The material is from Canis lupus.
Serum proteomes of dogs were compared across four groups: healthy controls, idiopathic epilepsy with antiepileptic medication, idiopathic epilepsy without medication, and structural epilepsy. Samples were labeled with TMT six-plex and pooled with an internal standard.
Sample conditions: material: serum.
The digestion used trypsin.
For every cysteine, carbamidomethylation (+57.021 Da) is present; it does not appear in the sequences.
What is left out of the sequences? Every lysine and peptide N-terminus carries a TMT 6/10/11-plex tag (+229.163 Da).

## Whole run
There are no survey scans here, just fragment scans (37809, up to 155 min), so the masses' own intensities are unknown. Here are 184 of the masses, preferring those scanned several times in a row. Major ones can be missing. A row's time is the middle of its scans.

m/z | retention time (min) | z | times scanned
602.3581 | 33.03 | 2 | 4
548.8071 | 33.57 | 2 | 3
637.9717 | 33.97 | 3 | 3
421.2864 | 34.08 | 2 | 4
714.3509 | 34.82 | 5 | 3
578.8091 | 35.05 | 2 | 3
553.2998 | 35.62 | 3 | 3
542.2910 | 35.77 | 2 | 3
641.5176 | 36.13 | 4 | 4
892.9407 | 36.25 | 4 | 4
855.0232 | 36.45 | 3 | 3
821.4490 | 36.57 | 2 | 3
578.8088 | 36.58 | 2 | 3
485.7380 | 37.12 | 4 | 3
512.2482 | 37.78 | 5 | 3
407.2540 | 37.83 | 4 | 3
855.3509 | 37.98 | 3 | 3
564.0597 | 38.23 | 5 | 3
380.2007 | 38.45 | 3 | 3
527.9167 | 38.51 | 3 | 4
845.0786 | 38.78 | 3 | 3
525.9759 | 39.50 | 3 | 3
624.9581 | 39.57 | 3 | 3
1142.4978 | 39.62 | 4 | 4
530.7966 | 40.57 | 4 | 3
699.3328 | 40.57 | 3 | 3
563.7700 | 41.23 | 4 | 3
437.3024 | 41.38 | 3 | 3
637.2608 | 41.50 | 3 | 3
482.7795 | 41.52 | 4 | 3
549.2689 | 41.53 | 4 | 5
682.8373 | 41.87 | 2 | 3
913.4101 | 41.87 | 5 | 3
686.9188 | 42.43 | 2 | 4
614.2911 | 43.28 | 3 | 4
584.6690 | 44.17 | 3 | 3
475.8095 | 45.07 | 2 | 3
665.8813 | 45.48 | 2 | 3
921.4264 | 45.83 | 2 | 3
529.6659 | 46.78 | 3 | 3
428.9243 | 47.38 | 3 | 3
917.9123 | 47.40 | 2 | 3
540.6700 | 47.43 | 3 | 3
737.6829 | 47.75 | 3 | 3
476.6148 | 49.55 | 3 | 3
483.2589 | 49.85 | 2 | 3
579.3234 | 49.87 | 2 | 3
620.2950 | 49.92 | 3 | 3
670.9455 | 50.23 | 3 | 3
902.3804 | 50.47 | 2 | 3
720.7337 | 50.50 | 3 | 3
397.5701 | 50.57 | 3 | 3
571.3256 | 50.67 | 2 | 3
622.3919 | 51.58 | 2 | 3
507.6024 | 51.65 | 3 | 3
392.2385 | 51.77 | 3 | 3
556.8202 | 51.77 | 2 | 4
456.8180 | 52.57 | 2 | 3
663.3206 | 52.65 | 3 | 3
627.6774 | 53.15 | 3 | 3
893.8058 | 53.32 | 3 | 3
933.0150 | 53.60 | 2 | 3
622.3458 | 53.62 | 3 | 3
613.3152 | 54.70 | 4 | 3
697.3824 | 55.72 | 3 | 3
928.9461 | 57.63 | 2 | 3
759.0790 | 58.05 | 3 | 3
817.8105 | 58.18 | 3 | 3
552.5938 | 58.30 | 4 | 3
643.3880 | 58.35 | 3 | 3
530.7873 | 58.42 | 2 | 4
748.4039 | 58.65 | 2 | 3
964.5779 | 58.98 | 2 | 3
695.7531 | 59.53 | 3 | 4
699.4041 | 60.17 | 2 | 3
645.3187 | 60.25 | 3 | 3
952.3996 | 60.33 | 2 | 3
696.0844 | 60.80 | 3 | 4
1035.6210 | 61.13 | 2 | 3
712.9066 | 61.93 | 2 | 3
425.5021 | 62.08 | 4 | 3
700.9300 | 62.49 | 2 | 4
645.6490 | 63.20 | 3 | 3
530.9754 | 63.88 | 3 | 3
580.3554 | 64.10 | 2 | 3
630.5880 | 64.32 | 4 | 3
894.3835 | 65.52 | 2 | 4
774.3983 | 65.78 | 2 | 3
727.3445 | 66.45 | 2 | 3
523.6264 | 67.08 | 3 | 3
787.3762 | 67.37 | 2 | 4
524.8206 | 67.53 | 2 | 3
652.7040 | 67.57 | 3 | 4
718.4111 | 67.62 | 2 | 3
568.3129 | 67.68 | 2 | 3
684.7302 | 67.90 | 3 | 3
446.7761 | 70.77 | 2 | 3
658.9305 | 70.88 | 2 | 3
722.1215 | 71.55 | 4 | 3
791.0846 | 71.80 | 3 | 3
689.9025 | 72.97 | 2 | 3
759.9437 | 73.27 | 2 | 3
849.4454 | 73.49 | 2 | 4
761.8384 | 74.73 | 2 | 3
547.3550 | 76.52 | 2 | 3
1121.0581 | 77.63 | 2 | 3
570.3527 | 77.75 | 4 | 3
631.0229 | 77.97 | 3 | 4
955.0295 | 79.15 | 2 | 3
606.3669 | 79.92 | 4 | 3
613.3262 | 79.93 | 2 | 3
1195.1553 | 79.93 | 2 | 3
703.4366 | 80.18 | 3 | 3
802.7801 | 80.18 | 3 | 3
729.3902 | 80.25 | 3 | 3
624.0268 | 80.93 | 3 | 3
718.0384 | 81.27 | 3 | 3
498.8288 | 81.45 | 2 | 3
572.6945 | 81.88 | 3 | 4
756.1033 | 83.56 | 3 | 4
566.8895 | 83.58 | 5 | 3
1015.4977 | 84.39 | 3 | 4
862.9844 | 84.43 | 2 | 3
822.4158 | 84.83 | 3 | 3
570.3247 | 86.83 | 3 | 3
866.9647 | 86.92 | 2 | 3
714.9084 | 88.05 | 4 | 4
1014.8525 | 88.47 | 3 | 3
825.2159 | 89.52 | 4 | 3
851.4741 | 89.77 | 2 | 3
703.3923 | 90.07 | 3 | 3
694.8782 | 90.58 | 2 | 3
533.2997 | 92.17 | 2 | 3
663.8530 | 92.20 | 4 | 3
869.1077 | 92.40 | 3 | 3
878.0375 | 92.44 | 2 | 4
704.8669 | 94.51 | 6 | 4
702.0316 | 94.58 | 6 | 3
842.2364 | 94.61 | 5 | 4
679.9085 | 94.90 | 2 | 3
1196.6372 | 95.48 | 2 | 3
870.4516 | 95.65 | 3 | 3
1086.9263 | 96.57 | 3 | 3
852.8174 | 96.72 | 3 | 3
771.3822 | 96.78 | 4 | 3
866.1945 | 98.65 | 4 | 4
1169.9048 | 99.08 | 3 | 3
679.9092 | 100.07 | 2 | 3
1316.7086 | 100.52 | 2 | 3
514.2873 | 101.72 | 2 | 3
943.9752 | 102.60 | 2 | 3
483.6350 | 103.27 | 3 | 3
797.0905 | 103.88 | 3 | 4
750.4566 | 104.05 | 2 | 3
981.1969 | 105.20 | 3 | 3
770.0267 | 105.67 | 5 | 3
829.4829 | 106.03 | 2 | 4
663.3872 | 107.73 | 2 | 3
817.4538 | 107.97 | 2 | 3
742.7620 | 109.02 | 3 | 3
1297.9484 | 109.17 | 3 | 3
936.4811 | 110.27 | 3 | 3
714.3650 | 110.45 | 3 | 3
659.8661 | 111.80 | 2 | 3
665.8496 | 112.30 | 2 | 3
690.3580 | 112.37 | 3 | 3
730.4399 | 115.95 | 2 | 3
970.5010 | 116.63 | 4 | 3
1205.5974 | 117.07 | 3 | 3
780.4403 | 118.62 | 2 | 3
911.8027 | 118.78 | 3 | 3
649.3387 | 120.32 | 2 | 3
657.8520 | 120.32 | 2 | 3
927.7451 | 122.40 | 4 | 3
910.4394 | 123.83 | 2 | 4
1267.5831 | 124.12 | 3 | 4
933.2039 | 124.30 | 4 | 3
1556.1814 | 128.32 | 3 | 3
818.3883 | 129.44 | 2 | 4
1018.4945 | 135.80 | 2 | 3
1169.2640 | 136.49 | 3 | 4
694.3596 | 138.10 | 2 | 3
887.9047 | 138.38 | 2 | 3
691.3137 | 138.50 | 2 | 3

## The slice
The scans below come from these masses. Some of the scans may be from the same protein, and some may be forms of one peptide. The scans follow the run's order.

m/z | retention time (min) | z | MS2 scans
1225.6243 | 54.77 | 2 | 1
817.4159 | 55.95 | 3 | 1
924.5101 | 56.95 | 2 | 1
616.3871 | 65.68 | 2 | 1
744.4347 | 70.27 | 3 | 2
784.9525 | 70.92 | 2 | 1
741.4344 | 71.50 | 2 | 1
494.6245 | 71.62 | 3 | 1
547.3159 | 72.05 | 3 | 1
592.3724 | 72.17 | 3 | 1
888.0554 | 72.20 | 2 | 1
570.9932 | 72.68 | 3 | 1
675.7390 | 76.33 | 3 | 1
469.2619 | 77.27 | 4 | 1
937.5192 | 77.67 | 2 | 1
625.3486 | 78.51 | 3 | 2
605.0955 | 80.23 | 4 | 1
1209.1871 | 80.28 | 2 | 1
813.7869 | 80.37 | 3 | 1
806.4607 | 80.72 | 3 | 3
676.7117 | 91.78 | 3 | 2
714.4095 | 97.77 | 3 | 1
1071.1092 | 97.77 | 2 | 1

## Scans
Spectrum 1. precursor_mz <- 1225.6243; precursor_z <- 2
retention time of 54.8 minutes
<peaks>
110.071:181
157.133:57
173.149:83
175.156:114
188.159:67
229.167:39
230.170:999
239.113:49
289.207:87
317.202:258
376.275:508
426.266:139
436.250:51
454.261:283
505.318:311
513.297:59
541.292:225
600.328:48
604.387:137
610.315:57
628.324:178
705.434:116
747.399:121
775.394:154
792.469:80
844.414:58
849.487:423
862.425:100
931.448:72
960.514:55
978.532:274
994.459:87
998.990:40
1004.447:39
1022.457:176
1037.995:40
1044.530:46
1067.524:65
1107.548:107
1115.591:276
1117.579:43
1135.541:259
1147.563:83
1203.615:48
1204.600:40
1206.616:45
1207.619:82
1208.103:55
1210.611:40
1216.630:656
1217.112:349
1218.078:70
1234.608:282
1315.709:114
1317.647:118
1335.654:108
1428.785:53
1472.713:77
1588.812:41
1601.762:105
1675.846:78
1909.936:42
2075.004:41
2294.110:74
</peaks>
Sequence: SHSSFSCLVTHEGSTVEK
Confidence in the match: 0.99
Runners-up: none found
Assignments: 110.071 is Imm-H, 230.170 is tag ion, 239.113 is int. TH, 289.207 is a1, 317.202 is b1, 376.275 is y1, 426.266 is a2, 436.250 is b2-H2O, 454.261 is b2, 505.318 is y2, 513.297 is a3, 541.292 is b3, 600.328 is a4, 604.387 is y3, 610.315 is b4-H2O, 628.324 is b4, 705.434 is y4, 747.399 is a5, 775.394 is b5, 792.469 is y5, 844.414 is b6-H2O, 849.487 is y6, 862.425 is b6, 960.514 is y7-H2O, 978.532 is y7, 994.459 is a7, 998.990 is y16^2, 1004.447 is b7-H2O, 1022.457 is b7, 1037.995 is b17^2, 1067.524 is y17^2, 1107.548 is a8, 1115.591 is y8, 1135.541 is b8, 1206.616 is a9, 1216.630 is y9, 1217.112 is prec-NH3^2, 1234.608 is b9, 1315.709 is y10, 1317.647 is b10-H2O, 1335.654 is b10, 1428.785 is y11, 1472.713 is b11, 1588.812 is y12, 1601.762 is b12, 1675.846 is y13, 1909.936 is y15

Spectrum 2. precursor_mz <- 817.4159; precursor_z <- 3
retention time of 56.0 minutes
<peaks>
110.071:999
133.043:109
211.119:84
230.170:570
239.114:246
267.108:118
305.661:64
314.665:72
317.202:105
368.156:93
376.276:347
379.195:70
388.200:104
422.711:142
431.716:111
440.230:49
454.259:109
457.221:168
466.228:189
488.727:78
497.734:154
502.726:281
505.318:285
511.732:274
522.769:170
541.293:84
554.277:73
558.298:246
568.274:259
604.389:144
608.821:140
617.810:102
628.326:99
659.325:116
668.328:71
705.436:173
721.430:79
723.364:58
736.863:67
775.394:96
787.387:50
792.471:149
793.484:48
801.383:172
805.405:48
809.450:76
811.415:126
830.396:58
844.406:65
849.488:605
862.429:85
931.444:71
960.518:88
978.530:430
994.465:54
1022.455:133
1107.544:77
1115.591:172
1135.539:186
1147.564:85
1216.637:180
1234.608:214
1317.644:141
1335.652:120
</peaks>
The same neutral mass as scan 1, in a different charge state. Shared peaks include that scan's y2, y3, y4, y5, y6, y7, y8 and y9.
Sequence: SHSSFSCLVTHEGSTVEK
Confidence in the match: 0.99
Runners-up: none found
Assignments: 110.071 is Imm-H, 133.043 is Imm-C(cam), 211.119 is int. TH-CO, 230.170 is tag ion, 239.114 is int. TH, 267.108 is int. HE, 305.661 is b4-H2O^2, 314.665 is b4^2, 317.202 is b1, 368.156 is int. THE, 376.276 is y1, 379.195 is b5-H2O^2, 388.200 is b5^2, 422.711 is b6-H2O^2, 431.716 is b6^2, 454.259 is b2, 502.726 is b7-H2O^2, 505.318 is y2, 511.732 is b7^2, 541.293 is b3, 558.298 is y8^2, 568.274 is b8^2, 604.389 is y3, 608.821 is y9^2, 617.810 is b9^2, 628.326 is b4, 659.325 is b10-H2O^2, 668.328 is b10^2, 705.436 is y4, 736.863 is b11^2, 775.394 is b5, 792.471 is y5, 801.383 is b12^2, 811.415 is prec-H2O^3, 849.488 is y6, 862.429 is b6, 960.518 is y7-H2O, 978.530 is y7, 994.465 is a7, 1022.455 is b7, 1107.544 is a8, 1115.591 is y8, 1135.539 is b8, 1216.637 is y9, 1234.608 is b9, 1317.644 is b10-H2O, 1335.652 is b10

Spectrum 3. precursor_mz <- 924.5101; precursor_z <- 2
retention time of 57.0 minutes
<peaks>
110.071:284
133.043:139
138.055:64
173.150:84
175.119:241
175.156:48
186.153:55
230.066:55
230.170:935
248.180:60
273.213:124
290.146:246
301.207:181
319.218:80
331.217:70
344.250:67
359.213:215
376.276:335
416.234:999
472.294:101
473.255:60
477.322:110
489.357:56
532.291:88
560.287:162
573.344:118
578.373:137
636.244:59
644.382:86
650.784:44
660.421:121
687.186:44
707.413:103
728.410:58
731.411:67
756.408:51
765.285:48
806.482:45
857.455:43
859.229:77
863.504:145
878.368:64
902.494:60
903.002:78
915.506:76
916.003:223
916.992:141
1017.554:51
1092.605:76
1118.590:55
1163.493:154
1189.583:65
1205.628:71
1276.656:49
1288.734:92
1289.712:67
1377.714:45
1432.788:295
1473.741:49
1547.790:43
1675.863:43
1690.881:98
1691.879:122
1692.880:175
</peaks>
Sequence: ADGSPVTQGVETTK
Confidence in the match: 0.99
Runners-up: none found
Assignments: 230.170 is tag ion, 273.213 is a1, 301.207 is b1, 376.276 is y1, 416.234 is b2, 473.255 is b3, 477.322 is y2, 532.291 is a4, 560.287 is b4, 578.373 is y3, 707.413 is y4, 728.410 is a6, 756.408 is b6, 806.482 is y5, 857.455 is b7, 863.504 is y6, 915.506 is prec-H2O^2, 916.003 is prec-NH3^2, 1092.605 is y8, 1288.734 is y10, 1432.788 is y12

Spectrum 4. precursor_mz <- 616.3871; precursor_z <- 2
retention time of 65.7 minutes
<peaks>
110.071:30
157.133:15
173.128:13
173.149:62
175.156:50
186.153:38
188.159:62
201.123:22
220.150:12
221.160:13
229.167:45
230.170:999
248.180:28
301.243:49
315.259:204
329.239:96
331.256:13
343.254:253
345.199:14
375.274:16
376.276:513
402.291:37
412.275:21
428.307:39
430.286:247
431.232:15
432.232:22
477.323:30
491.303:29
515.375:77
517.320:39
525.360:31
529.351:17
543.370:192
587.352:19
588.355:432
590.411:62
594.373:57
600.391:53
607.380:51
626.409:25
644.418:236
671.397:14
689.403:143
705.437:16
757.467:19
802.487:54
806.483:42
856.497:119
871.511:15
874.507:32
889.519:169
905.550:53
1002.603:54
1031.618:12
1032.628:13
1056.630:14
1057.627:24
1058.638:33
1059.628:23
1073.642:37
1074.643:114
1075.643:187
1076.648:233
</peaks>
Sequence: LSLTPDK
Confidence in the match: 0.99
Runners-up: none found
Assignments: 173.128 is int. SL-CO, 201.123 is int. SL, 230.170 is tag ion, 315.259 is a1, 343.254 is b1, 376.276 is y1, 402.291 is a2, 412.275 is b2-H2O, 430.286 is b2, 491.303 is y2, 515.375 is a3, 525.360 is b3-H2O, 543.370 is b3, 588.355 is y3, 607.380 is prec-H2O^2, 626.409 is b4-H2O, 644.418 is b4, 671.397 is y4-H2O, 689.403 is y4, 802.487 is y5, 856.497 is b6, 871.511 is y6-H2O, 889.519 is y6

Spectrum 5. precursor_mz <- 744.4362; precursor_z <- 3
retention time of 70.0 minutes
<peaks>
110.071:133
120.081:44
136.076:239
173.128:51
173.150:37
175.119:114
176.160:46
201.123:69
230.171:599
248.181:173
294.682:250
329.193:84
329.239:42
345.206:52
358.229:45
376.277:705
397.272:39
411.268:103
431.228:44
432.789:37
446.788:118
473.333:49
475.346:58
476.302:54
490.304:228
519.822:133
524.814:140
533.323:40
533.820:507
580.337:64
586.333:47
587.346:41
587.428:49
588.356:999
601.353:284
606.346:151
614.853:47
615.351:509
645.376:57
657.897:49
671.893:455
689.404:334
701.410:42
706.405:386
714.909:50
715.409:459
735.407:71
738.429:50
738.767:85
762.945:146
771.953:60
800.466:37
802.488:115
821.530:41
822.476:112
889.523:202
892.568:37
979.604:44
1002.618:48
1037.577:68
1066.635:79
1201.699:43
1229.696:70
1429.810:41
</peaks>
Relative to scan 4, the neutral mass is about 999.53 Da heavier. Shared peaks include scan 4's y1, y3, y4, y5 and y6. Moved by the same mass: scan 4's b2 to 1429.810 (b9 here).
Sequence: KYAASSYLSLTPDK
Confidence in the match: 0.99
Runners-up: none found
Assignments: 136.076 is Imm-Y, 173.128 is int. LS-CO, 201.123 is int. LS, 230.171 is tag ion, 294.682 is y3^2, 345.206 is y4^2, 376.277 is y1, 411.268 is b3^2, 446.788 is b4^2, 490.304 is b5^2, 524.814 is b6-H2O^2, 533.820 is b6^2, 587.428 is b1, 588.356 is y3, 606.346 is b7-H2O^2, 615.351 is b7^2, 671.893 is b8^2, 689.404 is y4, 706.405 is b9-H2O^2, 715.409 is b9^2, 738.429 is prec-H2O^3, 738.767 is prec-NH3^3, 762.945 is b10-H2O^2, 771.953 is b10^2, 802.488 is y5, 821.530 is b3, 822.476 is b11^2, 889.523 is y6, 892.568 is b4, 979.604 is b5, 1066.635 is b6, 1201.699 is a7, 1229.696 is b7, 1429.810 is b9

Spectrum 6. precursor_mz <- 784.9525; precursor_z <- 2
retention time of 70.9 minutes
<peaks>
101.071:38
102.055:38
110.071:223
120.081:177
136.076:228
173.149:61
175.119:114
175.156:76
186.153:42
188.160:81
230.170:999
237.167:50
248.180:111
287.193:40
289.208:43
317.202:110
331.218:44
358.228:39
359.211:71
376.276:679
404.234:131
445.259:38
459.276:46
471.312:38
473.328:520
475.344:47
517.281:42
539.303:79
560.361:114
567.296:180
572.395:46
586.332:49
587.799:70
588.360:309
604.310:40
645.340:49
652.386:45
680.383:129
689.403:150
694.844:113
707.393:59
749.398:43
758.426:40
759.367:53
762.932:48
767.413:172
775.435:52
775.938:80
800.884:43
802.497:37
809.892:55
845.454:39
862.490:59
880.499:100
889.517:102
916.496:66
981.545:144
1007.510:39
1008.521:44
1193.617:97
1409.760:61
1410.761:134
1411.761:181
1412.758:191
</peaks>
Compared with scan 4, this peptide measures about 337.13 Da heavier. Shared peaks include scan 4's y1, y3, y4 and y6. Shifted by that mass: that scan's b1 to 680.383 (b4 here), b2 to 767.413 (b5 here), b3 to 880.499 (b6 here), b4 to 981.545 (b7 here), b6 to 1193.617 (b9 here).
Sequence: SSYLSLTPDK
Confidence in the match: 0.99
Runners-up: none found
Assignments: 136.076 is Imm-Y, 230.170 is tag ion, 289.208 is a1, 317.202 is b1, 376.276 is y1, 404.234 is b2, 445.259 is y6^2, 539.303 is a3, 567.296 is b3, 588.360 is y3, 652.386 is a4, 680.383 is b4, 689.403 is y4, 749.398 is b5-H2O, 767.413 is b5, 775.938 is prec-H2O^2, 862.490 is b6-H2O, 880.499 is b6, 889.517 is y6, 981.545 is b7, 1193.617 is b9

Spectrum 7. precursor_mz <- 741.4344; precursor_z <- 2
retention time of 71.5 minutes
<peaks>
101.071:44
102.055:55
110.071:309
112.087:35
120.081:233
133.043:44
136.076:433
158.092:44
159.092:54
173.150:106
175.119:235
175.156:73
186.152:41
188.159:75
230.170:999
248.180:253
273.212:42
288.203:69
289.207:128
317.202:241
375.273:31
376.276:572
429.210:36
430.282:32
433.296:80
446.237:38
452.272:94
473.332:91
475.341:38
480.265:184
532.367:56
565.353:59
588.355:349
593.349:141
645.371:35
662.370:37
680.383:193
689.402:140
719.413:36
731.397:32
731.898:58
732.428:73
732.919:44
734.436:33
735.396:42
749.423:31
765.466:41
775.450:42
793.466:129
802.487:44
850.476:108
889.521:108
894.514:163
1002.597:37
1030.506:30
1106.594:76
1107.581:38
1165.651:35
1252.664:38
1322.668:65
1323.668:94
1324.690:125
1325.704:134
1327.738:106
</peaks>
Against scan 6, the neutral mass is about 87.04 Da lighter. Recurring here: that scan's b1, y1, y3, y4 and y6. Moved by the same mass: scan 6's b3 to 480.265 (b2 here), b4 to 593.349 (b3 here), b5 to 680.383 (b4 here), b6 to 793.466 (b5 here), b7 to 894.514 (b6 here).
Sequence: SYLSLTPDK
Confidence in the match: 0.99
Runners-up: none found
Assignments: 136.076 is Imm-Y, 230.170 is tag ion, 289.207 is a1, 317.202 is b1, 376.276 is y1, 452.272 is a2, 480.265 is b2, 565.353 is a3, 588.355 is y3, 593.349 is b3, 662.370 is b4-H2O, 680.383 is b4, 689.402 is y4, 732.428 is prec-H2O^2, 732.919 is prec-NH3^2, 765.466 is a5, 775.450 is b5-H2O, 793.466 is b5, 802.487 is y5, 889.521 is y6, 894.514 is b6, 1002.597 is y7, 1106.594 is b8

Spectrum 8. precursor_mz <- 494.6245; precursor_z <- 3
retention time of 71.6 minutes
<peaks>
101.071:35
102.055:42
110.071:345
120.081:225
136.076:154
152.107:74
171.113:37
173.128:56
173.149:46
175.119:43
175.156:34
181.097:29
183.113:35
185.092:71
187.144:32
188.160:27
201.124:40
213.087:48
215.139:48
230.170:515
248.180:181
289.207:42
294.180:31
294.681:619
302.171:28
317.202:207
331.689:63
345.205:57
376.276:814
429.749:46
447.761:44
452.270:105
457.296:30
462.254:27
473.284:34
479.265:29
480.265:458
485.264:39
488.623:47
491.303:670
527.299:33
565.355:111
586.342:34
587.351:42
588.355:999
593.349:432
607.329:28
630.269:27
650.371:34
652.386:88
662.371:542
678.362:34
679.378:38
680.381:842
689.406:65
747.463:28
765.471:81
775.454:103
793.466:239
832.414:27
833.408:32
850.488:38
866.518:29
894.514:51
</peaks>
The same neutral mass as scan 7, in a different charge state and at about the same time. Recurring here: scan 7's b2, b3, b4, b5, b6, y1, y3 and y4.
Sequence: SYLSLTPDK
Confidence in the match: 0.99
Runners-up: none found
Assignments: 136.076 is Imm-Y, 173.128 is int. LS-CO, 183.113 is int. LS-H2O, 185.092 is int. PD-CO, 187.144 is int. LT-CO, 201.124 is int. LS, 213.087 is int. PD, 215.139 is int. LT, 230.170 is tag ion, 289.207 is a1, 294.681 is y3^2, 302.171 is int. SLT, 317.202 is b1, 345.205 is y4^2, 376.276 is y1, 452.270 is a2, 462.254 is b2-H2O, 480.265 is b2, 488.623 is prec-H2O^3, 491.303 is y2, 565.355 is a3, 588.355 is y3, 593.349 is b3, 652.386 is a4, 662.371 is b4-H2O, 680.381 is b4, 689.406 is y4, 765.471 is a5, 775.454 is b5-H2O, 793.466 is b5, 866.518 is a6, 894.514 is b6

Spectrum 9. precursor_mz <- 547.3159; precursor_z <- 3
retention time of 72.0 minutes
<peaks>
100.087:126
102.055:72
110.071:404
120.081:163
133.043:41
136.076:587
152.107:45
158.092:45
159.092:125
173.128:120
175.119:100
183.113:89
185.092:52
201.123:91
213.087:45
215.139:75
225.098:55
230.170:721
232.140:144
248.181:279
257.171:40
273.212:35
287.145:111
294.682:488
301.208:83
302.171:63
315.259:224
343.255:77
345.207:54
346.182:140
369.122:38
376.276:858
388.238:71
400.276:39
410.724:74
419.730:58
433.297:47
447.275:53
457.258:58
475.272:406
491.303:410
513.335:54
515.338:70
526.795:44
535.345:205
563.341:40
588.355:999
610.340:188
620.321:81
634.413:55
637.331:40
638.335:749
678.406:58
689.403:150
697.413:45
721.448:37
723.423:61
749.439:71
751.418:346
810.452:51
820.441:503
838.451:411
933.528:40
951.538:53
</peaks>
Relative to scan 6, the neutral mass is about 71.04 Da heavier. The peaks in common include that scan's y1, y3 and y4. Shifted by that mass: scan 6's b1 to 388.238 (b2 here), b2 to 475.272 (b3 here), b3 to 638.335 (b4 here), b4 to 751.418 (b5 here), b5 to 838.451 (b6 here).
Sequence: ASSYLSLTPDK
Confidence in the match: 0.99
Runners-up: none found
Assignments: 136.076 is Imm-Y, 173.128 is int. LS-CO, 183.113 is int. LS-H2O, 185.092 is int. PD-CO, 201.123 is int. LS, 213.087 is int. PD, 215.139 is int. LT, 230.170 is tag ion, 273.212 is a1, 294.682 is y3^2, 301.208 is b1, 302.171 is int. SLT, 345.207 is y4^2, 376.276 is y1, 388.238 is b2, 447.275 is a3, 457.258 is b3-H2O, 475.272 is b3, 491.303 is y2, 588.355 is y3, 610.340 is a4, 620.321 is b4-H2O, 638.335 is b4, 689.403 is y4, 723.423 is a5, 751.418 is b5, 810.452 is a6, 820.441 is b6-H2O, 838.451 is b6, 933.528 is b7-H2O, 951.538 is b7

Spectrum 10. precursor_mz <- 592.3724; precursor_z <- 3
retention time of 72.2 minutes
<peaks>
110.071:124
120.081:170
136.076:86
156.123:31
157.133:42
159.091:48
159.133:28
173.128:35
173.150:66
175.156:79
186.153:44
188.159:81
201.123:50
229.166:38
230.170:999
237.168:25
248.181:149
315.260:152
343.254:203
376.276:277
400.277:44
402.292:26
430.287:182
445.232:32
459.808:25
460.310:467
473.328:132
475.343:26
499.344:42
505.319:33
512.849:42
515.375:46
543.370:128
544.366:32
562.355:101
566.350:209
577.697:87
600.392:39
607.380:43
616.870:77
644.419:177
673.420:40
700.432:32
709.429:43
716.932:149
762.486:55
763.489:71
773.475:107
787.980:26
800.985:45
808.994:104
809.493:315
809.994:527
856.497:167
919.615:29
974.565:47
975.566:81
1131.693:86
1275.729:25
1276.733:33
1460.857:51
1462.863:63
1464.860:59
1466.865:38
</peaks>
Compared with scan 4, this peptide measures about 543.34 Da heavier. Shared peaks include scan 4's b1, b2, b3, b4, b6 and y1. Shifted by that mass: that scan's y3 to 1131.693 (y5 here).
Sequence: LSLTPDKWK
Confidence in the match: 0.99
Runners-up: none found
Assignments: 159.091 is Imm-W, 230.170 is tag ion, 315.260 is a1, 343.254 is b1, 376.276 is y1, 402.292 is a2, 430.287 is b2, 460.310 is y3^2, 515.375 is a3, 543.370 is b3, 562.355 is y2, 566.350 is y5^2, 607.380 is b7^2, 616.870 is y6^2, 644.419 is b4, 673.420 is y7^2, 716.932 is y8^2, 856.497 is b6, 919.615 is y3, 1131.693 is y5

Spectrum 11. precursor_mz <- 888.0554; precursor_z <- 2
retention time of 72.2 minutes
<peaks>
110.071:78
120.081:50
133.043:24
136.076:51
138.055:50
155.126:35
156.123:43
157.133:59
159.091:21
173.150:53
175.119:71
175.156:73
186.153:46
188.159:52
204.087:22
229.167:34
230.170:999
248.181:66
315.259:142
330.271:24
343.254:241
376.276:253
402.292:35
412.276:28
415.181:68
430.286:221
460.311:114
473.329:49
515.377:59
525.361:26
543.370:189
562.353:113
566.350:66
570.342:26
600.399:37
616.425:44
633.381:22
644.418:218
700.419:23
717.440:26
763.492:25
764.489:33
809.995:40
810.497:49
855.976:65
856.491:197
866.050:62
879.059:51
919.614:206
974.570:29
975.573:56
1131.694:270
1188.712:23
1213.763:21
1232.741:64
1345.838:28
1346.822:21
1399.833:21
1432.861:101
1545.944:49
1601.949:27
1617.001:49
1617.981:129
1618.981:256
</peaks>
The same neutral mass as scan 10, at another charge and at about the same time. Shared peaks include that scan's b3, b4, b6, y1, y2, y3, y5 and y5^2.
Sequence: LSLTPDKWK
Confidence in the match: 0.99
Runners-up: none found
Assignments: 159.091 is Imm-W, 230.170 is tag ion, 315.259 is a1, 343.254 is b1, 376.276 is y1, 402.292 is a2, 412.276 is b2-H2O, 430.286 is b2, 515.377 is a3, 525.361 is b3-H2O, 543.370 is b3, 562.353 is y2, 566.350 is y5^2, 570.342 is int. PDK, 616.425 is a4, 644.418 is b4, 700.419 is b8^2, 856.491 is b6, 919.614 is y3, 1131.694 is y5, 1213.763 is b7, 1232.741 is y6, 1399.833 is b8, 1432.861 is y8

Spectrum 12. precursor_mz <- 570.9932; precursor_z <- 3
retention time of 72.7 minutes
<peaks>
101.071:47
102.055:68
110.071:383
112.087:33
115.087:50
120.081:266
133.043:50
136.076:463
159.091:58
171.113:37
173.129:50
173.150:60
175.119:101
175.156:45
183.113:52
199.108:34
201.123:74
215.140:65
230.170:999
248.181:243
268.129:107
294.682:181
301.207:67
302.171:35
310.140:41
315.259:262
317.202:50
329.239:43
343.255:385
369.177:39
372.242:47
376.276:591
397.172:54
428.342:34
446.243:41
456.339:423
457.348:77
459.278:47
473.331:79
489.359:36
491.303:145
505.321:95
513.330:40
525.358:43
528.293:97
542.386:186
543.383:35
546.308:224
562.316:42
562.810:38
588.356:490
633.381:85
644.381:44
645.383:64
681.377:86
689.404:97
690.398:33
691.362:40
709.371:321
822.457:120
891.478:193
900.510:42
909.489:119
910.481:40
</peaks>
Relative to scan 9, this peptide measures about 71.03 Da heavier. Shared peaks include scan 9's b1, y1, y2, y3, y3^2 and y4. Moved by the same mass: scan 9's b2 to 459.278 (b3 here), b3 to 546.308 (b4 here), b4 to 709.371 (b5 here), b5 to 822.457 (b6 here), b6 to 909.489 (b7 here).
Sequence: AASSYLSLTPDK
Confidence in the match: 0.99
Runners-up: none found
Assignments: 136.076 is Imm-Y, 230.170 is tag ion, 294.682 is y3^2, 301.207 is b1, 302.171 is int. SLT, 372.242 is b2, 376.276 is y1, 459.278 is b3, 491.303 is y2, 528.293 is b4-H2O, 546.308 is b4, 588.356 is y3, 681.377 is a5, 689.404 is y4, 691.362 is b5-H2O, 709.371 is b5, 822.457 is b6, 891.478 is b7-H2O, 909.489 is b7

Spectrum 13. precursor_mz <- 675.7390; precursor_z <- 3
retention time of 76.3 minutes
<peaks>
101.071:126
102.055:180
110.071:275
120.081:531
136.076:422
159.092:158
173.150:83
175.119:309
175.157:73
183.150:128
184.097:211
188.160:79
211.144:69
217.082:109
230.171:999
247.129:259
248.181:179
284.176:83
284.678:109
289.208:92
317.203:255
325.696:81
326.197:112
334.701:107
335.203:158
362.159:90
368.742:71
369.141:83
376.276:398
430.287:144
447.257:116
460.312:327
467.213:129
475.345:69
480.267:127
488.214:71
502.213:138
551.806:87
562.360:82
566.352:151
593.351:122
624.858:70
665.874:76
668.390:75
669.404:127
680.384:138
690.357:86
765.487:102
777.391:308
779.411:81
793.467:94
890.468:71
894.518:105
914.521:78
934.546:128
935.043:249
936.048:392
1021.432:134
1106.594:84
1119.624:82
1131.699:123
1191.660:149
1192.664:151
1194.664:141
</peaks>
Compared with scan 11, this peptide measures about 250.10 Da heavier. The peaks in common include that scan's y1, y2, y5 and y5^2. Moved by the same mass: that scan's b1 to 593.351 (b3 here), b2 to 680.384 (b4 here), b3 to 793.467 (b5 here), b4 to 894.518 (b6 here), b6 to 1106.594 (b8 here).
Sequence: SYLSLTPDKWK
Confidence in the match: 0.99
Runners-up: none found
Assignments: 136.076 is Imm-Y, 159.092 is Imm-W, 230.171 is tag ion, 289.208 is a1, 317.203 is b1, 376.276 is y1, 460.312 is y3^2, 480.267 is b2, 562.360 is y2, 566.352 is y5^2, 593.351 is b3, 680.384 is b4, 793.467 is b5, 894.518 is b6, 1106.594 is b8, 1131.699 is y5

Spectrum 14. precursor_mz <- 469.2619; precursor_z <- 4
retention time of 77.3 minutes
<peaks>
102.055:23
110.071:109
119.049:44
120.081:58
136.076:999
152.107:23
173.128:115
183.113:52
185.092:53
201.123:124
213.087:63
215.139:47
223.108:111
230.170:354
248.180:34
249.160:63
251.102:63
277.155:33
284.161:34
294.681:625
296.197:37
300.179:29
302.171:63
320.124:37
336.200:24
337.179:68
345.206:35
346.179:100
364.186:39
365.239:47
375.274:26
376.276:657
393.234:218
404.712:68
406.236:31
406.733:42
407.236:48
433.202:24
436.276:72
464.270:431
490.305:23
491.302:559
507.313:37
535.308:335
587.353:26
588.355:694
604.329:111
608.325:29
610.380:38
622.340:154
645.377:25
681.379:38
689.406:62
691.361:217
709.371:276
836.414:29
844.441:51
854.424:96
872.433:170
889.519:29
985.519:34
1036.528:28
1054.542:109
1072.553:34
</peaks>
Relative to scan 12, the neutral mass is about 163.06 Da heavier. The peaks in common include that scan's y1, y2, y3, y3^2 and y4. Shifted by that mass: that scan's b1 to 464.270 (b2 here), b2 to 535.308 (b3 here), b3 to 622.340 (b4 here), b4 to 709.371 (b5 here), b5 to 872.433 (b6 here).
Sequence: YAASSYLSLTPDK
Confidence in the match: 0.99
Runners-up: none found
Assignments: 136.076 is Imm-Y, 173.128 is int. LS-CO, 183.113 is int. LS-H2O, 185.092 is int. PD-CO, 201.123 is int. LS, 213.087 is int. PD, 215.139 is int. LT, 223.108 is int. SY-CO, 230.170 is tag ion, 249.160 is int. YL-CO, 251.102 is int. SY, 277.155 is int. YL, 284.161 is int. SLT-H2O, 294.681 is y3^2, 302.171 is int. SLT, 336.200 is y4-H2O^2, 345.206 is y4^2, 346.179 is int. SYL-H2O, 364.186 is int. SYL, 365.239 is a1, 376.276 is y1, 393.234 is b1, 436.276 is a2, 464.270 is b2, 491.302 is y2, 507.313 is a3, 535.308 is b3, 588.355 is y3, 604.329 is b4-H2O, 622.340 is b4, 681.379 is a5, 689.406 is y4, 691.361 is b5-H2O, 709.371 is b5, 844.441 is a6, 854.424 is b6-H2O, 872.433 is b6, 889.519 is y6, 985.519 is b7, 1054.542 is b8-H2O, 1072.553 is b8

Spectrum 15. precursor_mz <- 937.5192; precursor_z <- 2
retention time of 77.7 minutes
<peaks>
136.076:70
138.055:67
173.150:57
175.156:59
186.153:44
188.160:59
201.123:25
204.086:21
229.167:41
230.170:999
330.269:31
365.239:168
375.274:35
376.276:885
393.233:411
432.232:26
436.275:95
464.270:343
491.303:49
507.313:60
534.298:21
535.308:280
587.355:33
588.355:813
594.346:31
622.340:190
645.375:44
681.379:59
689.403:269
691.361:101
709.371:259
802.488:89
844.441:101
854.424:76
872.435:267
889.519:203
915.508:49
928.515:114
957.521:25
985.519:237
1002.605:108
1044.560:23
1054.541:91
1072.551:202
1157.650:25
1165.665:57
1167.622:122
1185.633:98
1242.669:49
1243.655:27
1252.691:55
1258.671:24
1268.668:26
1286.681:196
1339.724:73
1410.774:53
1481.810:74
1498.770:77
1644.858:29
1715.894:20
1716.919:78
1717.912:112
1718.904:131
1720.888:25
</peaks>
The same neutral mass as scan 14, at another charge and at about the same time. The peaks in common include scan 14's b6, b7, b8, y1, y2, y3, y4 and y6.
Sequence: YAASSYLSLTPDK
Confidence in the match: 0.99
Runners-up: none found
Assignments: 136.076 is Imm-Y, 201.123 is int. LS, 230.170 is tag ion, 365.239 is a1, 376.276 is y1, 393.233 is b1, 436.275 is a2, 464.270 is b2, 491.303 is y2, 507.313 is a3, 535.308 is b3, 588.355 is y3, 594.346 is a4, 622.340 is b4, 681.379 is a5, 689.403 is y4, 691.361 is b5-H2O, 709.371 is b5, 802.488 is y5, 844.441 is a6, 854.424 is b6-H2O, 872.435 is b6, 889.519 is y6, 928.515 is prec-H2O^2, 957.521 is a7, 985.519 is b7, 1002.605 is y7, 1044.560 is a8, 1054.541 is b8-H2O, 1072.551 is b8, 1165.665 is y8, 1167.622 is b9-H2O, 1185.633 is b9, 1252.691 is y9, 1268.668 is b10-H2O, 1286.681 is b10, 1339.724 is y10, 1410.774 is y11, 1481.810 is y12, 1498.770 is b12

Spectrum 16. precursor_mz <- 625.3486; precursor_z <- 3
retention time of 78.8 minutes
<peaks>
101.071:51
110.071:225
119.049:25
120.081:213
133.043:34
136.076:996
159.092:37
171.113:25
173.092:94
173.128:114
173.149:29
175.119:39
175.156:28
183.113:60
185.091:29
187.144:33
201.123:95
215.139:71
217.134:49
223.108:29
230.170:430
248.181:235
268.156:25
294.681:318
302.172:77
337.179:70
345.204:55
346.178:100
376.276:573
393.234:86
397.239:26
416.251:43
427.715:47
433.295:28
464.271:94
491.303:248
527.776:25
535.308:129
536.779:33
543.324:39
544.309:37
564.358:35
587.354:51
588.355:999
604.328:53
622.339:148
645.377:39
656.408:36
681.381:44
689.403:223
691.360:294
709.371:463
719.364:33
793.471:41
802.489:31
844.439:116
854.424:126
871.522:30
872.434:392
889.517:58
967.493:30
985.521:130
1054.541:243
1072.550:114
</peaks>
The same neutral mass as scan 15, at another charge. The peaks in common include scan 15's b7, b8, y1, y2, y3, y4, y5 and y6.
Sequence: YAASSYLSLTPDK
Confidence in the match: 0.99
Runners-up: none found
Assignments: 136.076 is Imm-Y, 173.128 is int. LS-CO, 183.113 is int. LS-H2O, 187.144 is int. LT-CO, 201.123 is int. LS, 215.139 is int. LT, 230.170 is tag ion, 294.681 is y3^2, 302.172 is int. SLT, 345.204 is y4^2, 376.276 is y1, 393.234 is b1, 464.271 is b2, 491.303 is y2, 535.308 is b3, 588.355 is y3, 604.328 is b4-H2O, 622.339 is b4, 681.381 is a5, 689.403 is y4, 691.360 is b5-H2O, 709.371 is b5, 802.489 is y5, 844.439 is a6, 854.424 is b6-H2O, 872.434 is b6, 889.517 is y6, 985.521 is b7, 1054.541 is b8-H2O, 1072.550 is b8

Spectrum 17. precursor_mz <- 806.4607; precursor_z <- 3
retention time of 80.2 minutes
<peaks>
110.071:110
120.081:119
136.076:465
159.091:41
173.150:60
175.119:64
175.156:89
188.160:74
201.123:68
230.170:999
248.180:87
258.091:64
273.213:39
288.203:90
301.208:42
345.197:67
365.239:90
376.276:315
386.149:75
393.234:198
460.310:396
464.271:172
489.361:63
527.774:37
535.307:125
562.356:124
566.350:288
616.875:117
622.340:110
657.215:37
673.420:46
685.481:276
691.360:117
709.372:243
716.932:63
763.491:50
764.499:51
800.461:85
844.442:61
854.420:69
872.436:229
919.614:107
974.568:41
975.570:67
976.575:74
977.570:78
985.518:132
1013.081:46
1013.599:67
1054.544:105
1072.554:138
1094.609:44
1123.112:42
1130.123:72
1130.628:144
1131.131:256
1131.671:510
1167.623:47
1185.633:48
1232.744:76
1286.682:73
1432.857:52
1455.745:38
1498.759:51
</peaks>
Relative to scan 13, the neutral mass is about 392.17 Da heavier. Recurring here: scan 13's y1, y2, y3^2 and y5^2. Moved by the same mass: scan 13's b1 to 709.372 (b5 here), b2 to 872.436 (b6 here), b3 to 985.518 (b7 here), b4 to 1072.554 (b8 here), b5 to 1185.633 (b9 here).
Sequence: YAASSYLSLTPDKWK
Confidence in the match: 0.99
Runners-up: none found
Assignments: 136.076 is Imm-Y, 159.091 is Imm-W, 201.123 is int. LS, 230.170 is tag ion, 365.239 is a1, 376.276 is y1, 393.234 is b1, 460.310 is y3^2, 464.271 is b2, 535.307 is b3, 562.356 is y2, 566.350 is y5^2, 616.875 is y6^2, 622.340 is b4, 673.420 is y7^2, 691.360 is b5-H2O, 709.372 is b5, 716.932 is y8^2, 800.461 is prec-H2O^3, 844.442 is a6, 854.420 is b6-H2O, 872.436 is b6, 919.614 is y3, 985.518 is b7, 1013.081 is y14^2, 1054.544 is b8-H2O, 1072.554 is b8, 1167.623 is b9-H2O, 1185.633 is b9, 1232.744 is y6, 1286.682 is b10, 1432.857 is y8, 1498.759 is b12

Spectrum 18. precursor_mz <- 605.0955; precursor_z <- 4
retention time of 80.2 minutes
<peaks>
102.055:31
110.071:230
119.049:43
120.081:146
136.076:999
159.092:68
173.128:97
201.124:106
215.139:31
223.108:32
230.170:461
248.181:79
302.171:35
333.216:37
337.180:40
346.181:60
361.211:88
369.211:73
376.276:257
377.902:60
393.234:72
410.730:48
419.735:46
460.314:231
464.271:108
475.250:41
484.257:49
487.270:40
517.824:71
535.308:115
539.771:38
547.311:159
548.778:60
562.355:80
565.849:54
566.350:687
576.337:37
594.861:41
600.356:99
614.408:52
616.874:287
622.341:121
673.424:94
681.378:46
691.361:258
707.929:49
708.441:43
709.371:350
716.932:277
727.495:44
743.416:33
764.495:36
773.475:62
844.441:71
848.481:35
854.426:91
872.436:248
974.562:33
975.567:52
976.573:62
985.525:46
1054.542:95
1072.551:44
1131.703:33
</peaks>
The same neutral mass as scan 17, at another charge and at about the same time. The peaks in common include scan 17's b7, b8, y1, y2, y3^2, y5^2, y6^2 and y8^2.
Sequence: YAASSYLSLTPDKWK
Confidence in the match: 0.99
Runners-up: none found
Assignments: 136.076 is Imm-Y, 159.092 is Imm-W, 173.128 is int. LS-CO, 201.124 is int. LS, 215.139 is int. LT, 230.170 is tag ion, 302.171 is int. SLT, 376.276 is y1, 377.902 is y5^3, 393.234 is b1, 460.314 is y3^2, 464.271 is b2, 517.824 is y4^2, 535.308 is b3, 562.355 is y2, 566.350 is y5^2, 616.874 is y6^2, 622.341 is b4, 681.378 is a5, 691.361 is b5-H2O, 707.929 is y8-H2O^2, 709.371 is b5, 716.932 is y8^2, 773.475 is y9^2, 844.441 is a6, 854.426 is b6-H2O, 872.436 is b6, 985.525 is b7, 1054.542 is b8-H2O, 1072.551 is b8, 1131.703 is y5

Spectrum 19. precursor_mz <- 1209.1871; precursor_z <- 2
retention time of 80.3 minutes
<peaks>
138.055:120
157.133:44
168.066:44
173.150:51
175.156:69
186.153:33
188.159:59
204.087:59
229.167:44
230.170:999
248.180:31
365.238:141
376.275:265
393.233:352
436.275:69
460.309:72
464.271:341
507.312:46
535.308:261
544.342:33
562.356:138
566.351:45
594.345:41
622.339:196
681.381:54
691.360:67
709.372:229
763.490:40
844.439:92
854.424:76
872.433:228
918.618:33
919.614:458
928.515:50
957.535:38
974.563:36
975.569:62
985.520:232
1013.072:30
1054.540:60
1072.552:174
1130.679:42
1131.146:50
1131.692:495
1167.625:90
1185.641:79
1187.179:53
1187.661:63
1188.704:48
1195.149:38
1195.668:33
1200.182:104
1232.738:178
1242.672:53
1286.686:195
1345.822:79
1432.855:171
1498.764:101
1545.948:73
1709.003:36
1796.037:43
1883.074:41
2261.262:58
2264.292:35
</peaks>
Same neutral mass as scan 17, at another charge and at about the same time. Recurring here: scan 17's b10, b12, y1, y2, y3, y6, y8 and y14^2.
Sequence: YAASSYLSLTPDKWK
Confidence in the match: 0.99
Runners-up: none found
Assignments: 230.170 is tag ion, 365.238 is a1, 376.275 is y1, 393.233 is b1, 436.275 is a2, 464.271 is b2, 507.312 is a3, 535.308 is b3, 544.342 is y2-H2O, 562.356 is y2, 594.345 is a4, 622.339 is b4, 681.381 is a5, 691.360 is b5-H2O, 709.372 is b5, 844.439 is a6, 854.424 is b6-H2O, 872.433 is b6, 919.614 is y3, 928.515 is b13^2, 985.520 is b7, 1013.072 is y14^2, 1054.540 is b8-H2O, 1072.552 is b8, 1131.692 is y5, 1167.625 is b9-H2O, 1185.641 is b9, 1200.182 is prec-H2O^2, 1232.738 is y6, 1286.686 is b10, 1345.822 is y7, 1432.855 is y8, 1498.764 is b12, 1545.948 is y9, 1709.003 is y10, 1796.037 is y11, 1883.074 is y12

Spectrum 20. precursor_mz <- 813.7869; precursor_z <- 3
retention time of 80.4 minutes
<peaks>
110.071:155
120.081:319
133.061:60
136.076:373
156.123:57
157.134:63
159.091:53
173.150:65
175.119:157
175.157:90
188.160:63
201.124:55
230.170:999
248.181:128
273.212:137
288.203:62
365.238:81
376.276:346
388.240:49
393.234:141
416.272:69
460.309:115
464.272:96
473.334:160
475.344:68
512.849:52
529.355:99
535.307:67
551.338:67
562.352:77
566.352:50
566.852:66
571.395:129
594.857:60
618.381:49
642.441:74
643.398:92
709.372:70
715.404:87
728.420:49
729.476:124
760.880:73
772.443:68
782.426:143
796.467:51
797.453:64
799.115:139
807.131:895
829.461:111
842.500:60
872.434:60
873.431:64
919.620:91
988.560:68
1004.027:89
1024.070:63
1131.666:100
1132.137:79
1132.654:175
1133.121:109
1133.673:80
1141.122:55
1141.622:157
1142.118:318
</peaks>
Against scan 17, the neutral mass is about 21.98 Da heavier. Shared peaks include scan 17's b2, b3, b5, b6, y1, y2, y3 and y3^2. Shifted by that mass, divided by the ion's charge: that scan's y14^2 to 1024.070.
Sequence: YAASSYLSLTPDKWK, carrying a sodium ion in place of a proton (+21.982 Da) at an undetermined site
Confidence in the match: 0.90
Runners-up: none found
Assignments: 136.076 is Imm-Y, 159.091 is Imm-W, 230.170 is tag ion, 365.238 is a1, 376.276 is y1, 393.234 is b1, 460.309 is y3^2, 464.272 is b2, 535.307 is b3, 562.352 is y2, 709.372 is b5, 872.434 is b6, 873.431 is b6 13C, 919.620 is y3, 988.560 is y13^2, 1024.070 is y14^2

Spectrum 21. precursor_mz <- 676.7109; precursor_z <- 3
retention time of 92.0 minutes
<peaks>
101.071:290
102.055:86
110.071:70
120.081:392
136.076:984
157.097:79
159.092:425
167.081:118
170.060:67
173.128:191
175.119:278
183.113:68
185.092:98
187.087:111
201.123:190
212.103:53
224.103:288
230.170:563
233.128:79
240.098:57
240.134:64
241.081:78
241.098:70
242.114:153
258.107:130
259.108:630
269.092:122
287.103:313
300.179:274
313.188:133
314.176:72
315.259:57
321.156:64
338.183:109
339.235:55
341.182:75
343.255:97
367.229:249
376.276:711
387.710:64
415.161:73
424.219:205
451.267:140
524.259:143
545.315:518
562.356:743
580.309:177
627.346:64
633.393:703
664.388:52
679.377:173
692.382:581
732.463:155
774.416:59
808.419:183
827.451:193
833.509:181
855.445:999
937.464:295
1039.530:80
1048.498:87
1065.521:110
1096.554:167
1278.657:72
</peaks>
Sequence: ISDFYPSGVTVAWK
Confidence in the match: 0.99
Runners-up: none found
Assignments: 120.081 is Imm-F, 136.076 is Imm-Y, 157.097 is int. GV, 159.092 is Imm-W, 167.081 is int. PS-H2O, 173.128 is int. VT-CO, 183.113 is int. VT-H2O, 185.092 is int. PS, 201.123 is int. VT, 224.103 is int. PSG-H2O, 230.170 is tag ion, 242.114 is int. PSG, 315.259 is a1, 341.182 is int. PSGV, 343.255 is b1, 376.276 is y1, 545.315 is b3, 562.356 is y2, 633.393 is y3, 664.388 is a4, 692.382 is b4, 732.463 is y4, 827.451 is a5, 833.509 is y5, 855.445 is b5, 1039.530 is b7, 1096.554 is b8, 1278.657 is b10-H2O

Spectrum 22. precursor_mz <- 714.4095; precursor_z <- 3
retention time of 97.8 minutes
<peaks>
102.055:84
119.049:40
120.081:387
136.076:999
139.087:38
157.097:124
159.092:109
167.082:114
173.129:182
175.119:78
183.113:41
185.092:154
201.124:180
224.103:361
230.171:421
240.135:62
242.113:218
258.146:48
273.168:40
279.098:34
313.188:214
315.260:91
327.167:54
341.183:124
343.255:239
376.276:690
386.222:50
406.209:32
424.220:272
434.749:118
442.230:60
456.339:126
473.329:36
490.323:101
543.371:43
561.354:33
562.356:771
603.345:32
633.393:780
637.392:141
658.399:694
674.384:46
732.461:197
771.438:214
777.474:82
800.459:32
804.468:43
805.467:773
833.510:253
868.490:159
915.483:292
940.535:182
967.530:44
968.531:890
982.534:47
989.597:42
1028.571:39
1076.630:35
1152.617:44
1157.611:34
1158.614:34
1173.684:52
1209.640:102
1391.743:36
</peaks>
Against scan 21, this peptide measures about 113.10 Da heavier. Shared peaks include that scan's b1, y1, y2, y3, y4 and y5. Moved by the same mass: that scan's b3 to 658.399 (b4 here), b4 to 805.467 (b5 here), b5 to 968.531 (b6 here), b7 to 1152.617 (b8 here), b8 to 1209.640 (b9 here).
Sequence: LISDFYPSGVTVAWK
Confidence in the match: 0.99
Runners-up: none found
Assignments: 120.081 is Imm-F, 136.076 is Imm-Y, 157.097 is int. GV, 159.092 is Imm-W, 167.082 is int. PS-H2O, 173.129 is int. IS-CO, 183.113 is int. IS-H2O, 185.092 is int. PS, 201.124 is int. IS, 224.103 is int. PSG-H2O, 230.171 is tag ion, 240.135 is int. GVT-H2O, 242.113 is int. PSG, 258.146 is int. GVT, 273.168 is y2-NH3^2, 315.260 is a1, 341.183 is int. PSGV, 343.255 is b1, 376.276 is y1, 442.230 is int. PSGVT, 456.339 is b2, 543.371 is b3, 562.356 is y2, 633.393 is y3, 658.399 is b4, 732.461 is y4, 777.474 is a5, 805.467 is b5, 833.510 is y5, 940.535 is a6, 968.531 is b6, 989.597 is y7, 1076.630 is y8, 1152.617 is b8, 1173.684 is y9, 1209.640 is b9, 1391.743 is b11-H2O

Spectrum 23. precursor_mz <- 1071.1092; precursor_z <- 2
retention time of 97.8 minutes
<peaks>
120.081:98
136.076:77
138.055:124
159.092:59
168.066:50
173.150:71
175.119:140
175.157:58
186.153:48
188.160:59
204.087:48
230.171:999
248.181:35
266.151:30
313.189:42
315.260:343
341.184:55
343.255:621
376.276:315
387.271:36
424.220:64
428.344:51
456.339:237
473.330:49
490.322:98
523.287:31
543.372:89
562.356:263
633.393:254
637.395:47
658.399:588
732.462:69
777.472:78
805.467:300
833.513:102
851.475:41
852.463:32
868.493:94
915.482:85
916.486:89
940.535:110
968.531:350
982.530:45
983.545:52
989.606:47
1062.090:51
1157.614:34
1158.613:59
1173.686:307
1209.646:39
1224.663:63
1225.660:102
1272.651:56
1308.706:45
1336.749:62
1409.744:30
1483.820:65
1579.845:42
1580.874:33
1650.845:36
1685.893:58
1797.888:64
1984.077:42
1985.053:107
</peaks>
The same neutral mass as scan 22, in a different charge state and at about the same time. The peaks in common include scan 22's b9, y1, y2, y3, y4, y5, y7 and y9.
Sequence: LISDFYPSGVTVAWK
Confidence in the match: 0.99
Runners-up: none found
Assignments: 120.081 is Imm-F, 136.076 is Imm-Y, 159.092 is Imm-W, 230.171 is tag ion, 315.260 is a1, 341.184 is int. PSGV, 343.255 is b1, 376.276 is y1, 428.344 is a2, 456.339 is b2, 543.372 is b3, 562.356 is y2, 633.393 is y3, 658.399 is b4, 732.462 is y4, 777.472 is a5, 805.467 is b5, 833.513 is y5, 940.535 is a6, 968.531 is b6, 989.606 is y7, 1173.686 is y9, 1209.646 is b9, 1308.706 is b10, 1336.749 is y10, 1409.744 is b11, 1483.820 is y11

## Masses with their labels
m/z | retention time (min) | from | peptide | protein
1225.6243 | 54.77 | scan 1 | SHSSFSCLVTHEGSTVEK | Ig-like domain-containing protein (A0A8C0P0U2)
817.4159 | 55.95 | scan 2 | SHSSFSCLVTHEGSTVEK | Ig-like domain-containing protein (A0A8C0P0U2)
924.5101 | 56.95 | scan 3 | ADGSPVTQGVETTK | Ig-like domain-containing protein (A0A8C0P0U2)
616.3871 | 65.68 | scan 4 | LSLTPDK | Ig-like domain-containing protein (A0A8C0P0U2)
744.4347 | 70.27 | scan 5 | KYAASSYLSLTPDK | Ig-like domain-containing protein (A0A8C0P0U2)
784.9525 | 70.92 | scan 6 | SSYLSLTPDK | Ig-like domain-containing protein (A0A8C0P0U2)
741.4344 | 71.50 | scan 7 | SYLSLTPDK | Ig-like domain-containing protein (A0A8C0P0U2)
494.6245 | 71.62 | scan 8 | SYLSLTPDK | Ig-like domain-containing protein (A0A8C0P0U2)
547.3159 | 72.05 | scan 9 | ASSYLSLTPDK | Ig-like domain-containing protein (A0A8C0P0U2)
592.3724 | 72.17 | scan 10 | LSLTPDKWK | Ig-like domain-containing protein (A0A8C0P0U2)
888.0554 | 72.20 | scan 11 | LSLTPDKWK | Ig-like domain-containing protein (A0A8C0P0U2)
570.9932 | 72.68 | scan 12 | AASSYLSLTPDK | Ig-like domain-containing protein (A0A8C0P0U2)
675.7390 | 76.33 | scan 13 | SYLSLTPDKWK | Ig-like domain-containing protein (A0A8C0P0U2)
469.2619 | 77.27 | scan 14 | YAASSYLSLTPDK | Ig-like domain-containing protein (A0A8C0P0U2)
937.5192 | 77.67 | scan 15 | YAASSYLSLTPDK | Ig-like domain-containing protein (A0A8C0P0U2)
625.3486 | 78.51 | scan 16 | YAASSYLSLTPDK | Ig-like domain-containing protein (A0A8C0P0U2)
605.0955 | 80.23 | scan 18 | YAASSYLSLTPDKWK | Ig-like domain-containing protein (A0A8C0P0U2)
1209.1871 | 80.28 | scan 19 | YAASSYLSLTPDKWK | Ig-like domain-containing protein (A0A8C0P0U2)
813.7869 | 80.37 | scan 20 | YAASSYLSLTPDKWK with a sodium ion in place of a proton (+21.982 Da) (unlocalised) | Ig-like domain-containing protein (A0A8C0P0U2)
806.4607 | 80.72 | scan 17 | YAASSYLSLTPDKWK | Ig-like domain-containing protein (A0A8C0P0U2)
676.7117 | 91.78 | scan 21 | ISDFYPSGVTVAWK | Ig-like domain-containing protein (A0A8C0P0U2)
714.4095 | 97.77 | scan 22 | LISDFYPSGVTVAWK | Ig-like domain-containing protein (A0A8C0P0U2)
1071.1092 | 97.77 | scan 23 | LISDFYPSGVTVAWK | Ig-like domain-containing protein (A0A8C0P0U2)

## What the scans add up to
- Scans 1, 2, 3, 4, 5, 6, 7, 8, 9, 10, 11, 12, 13, 14, 15, 16, 17, 18, 19, 20, 21, 22 and 23: 14 peptides of Ig-like domain-containing protein (A0A8C0P0U2). These scans cover residues 150-178 and 186-219 of its 227 residues.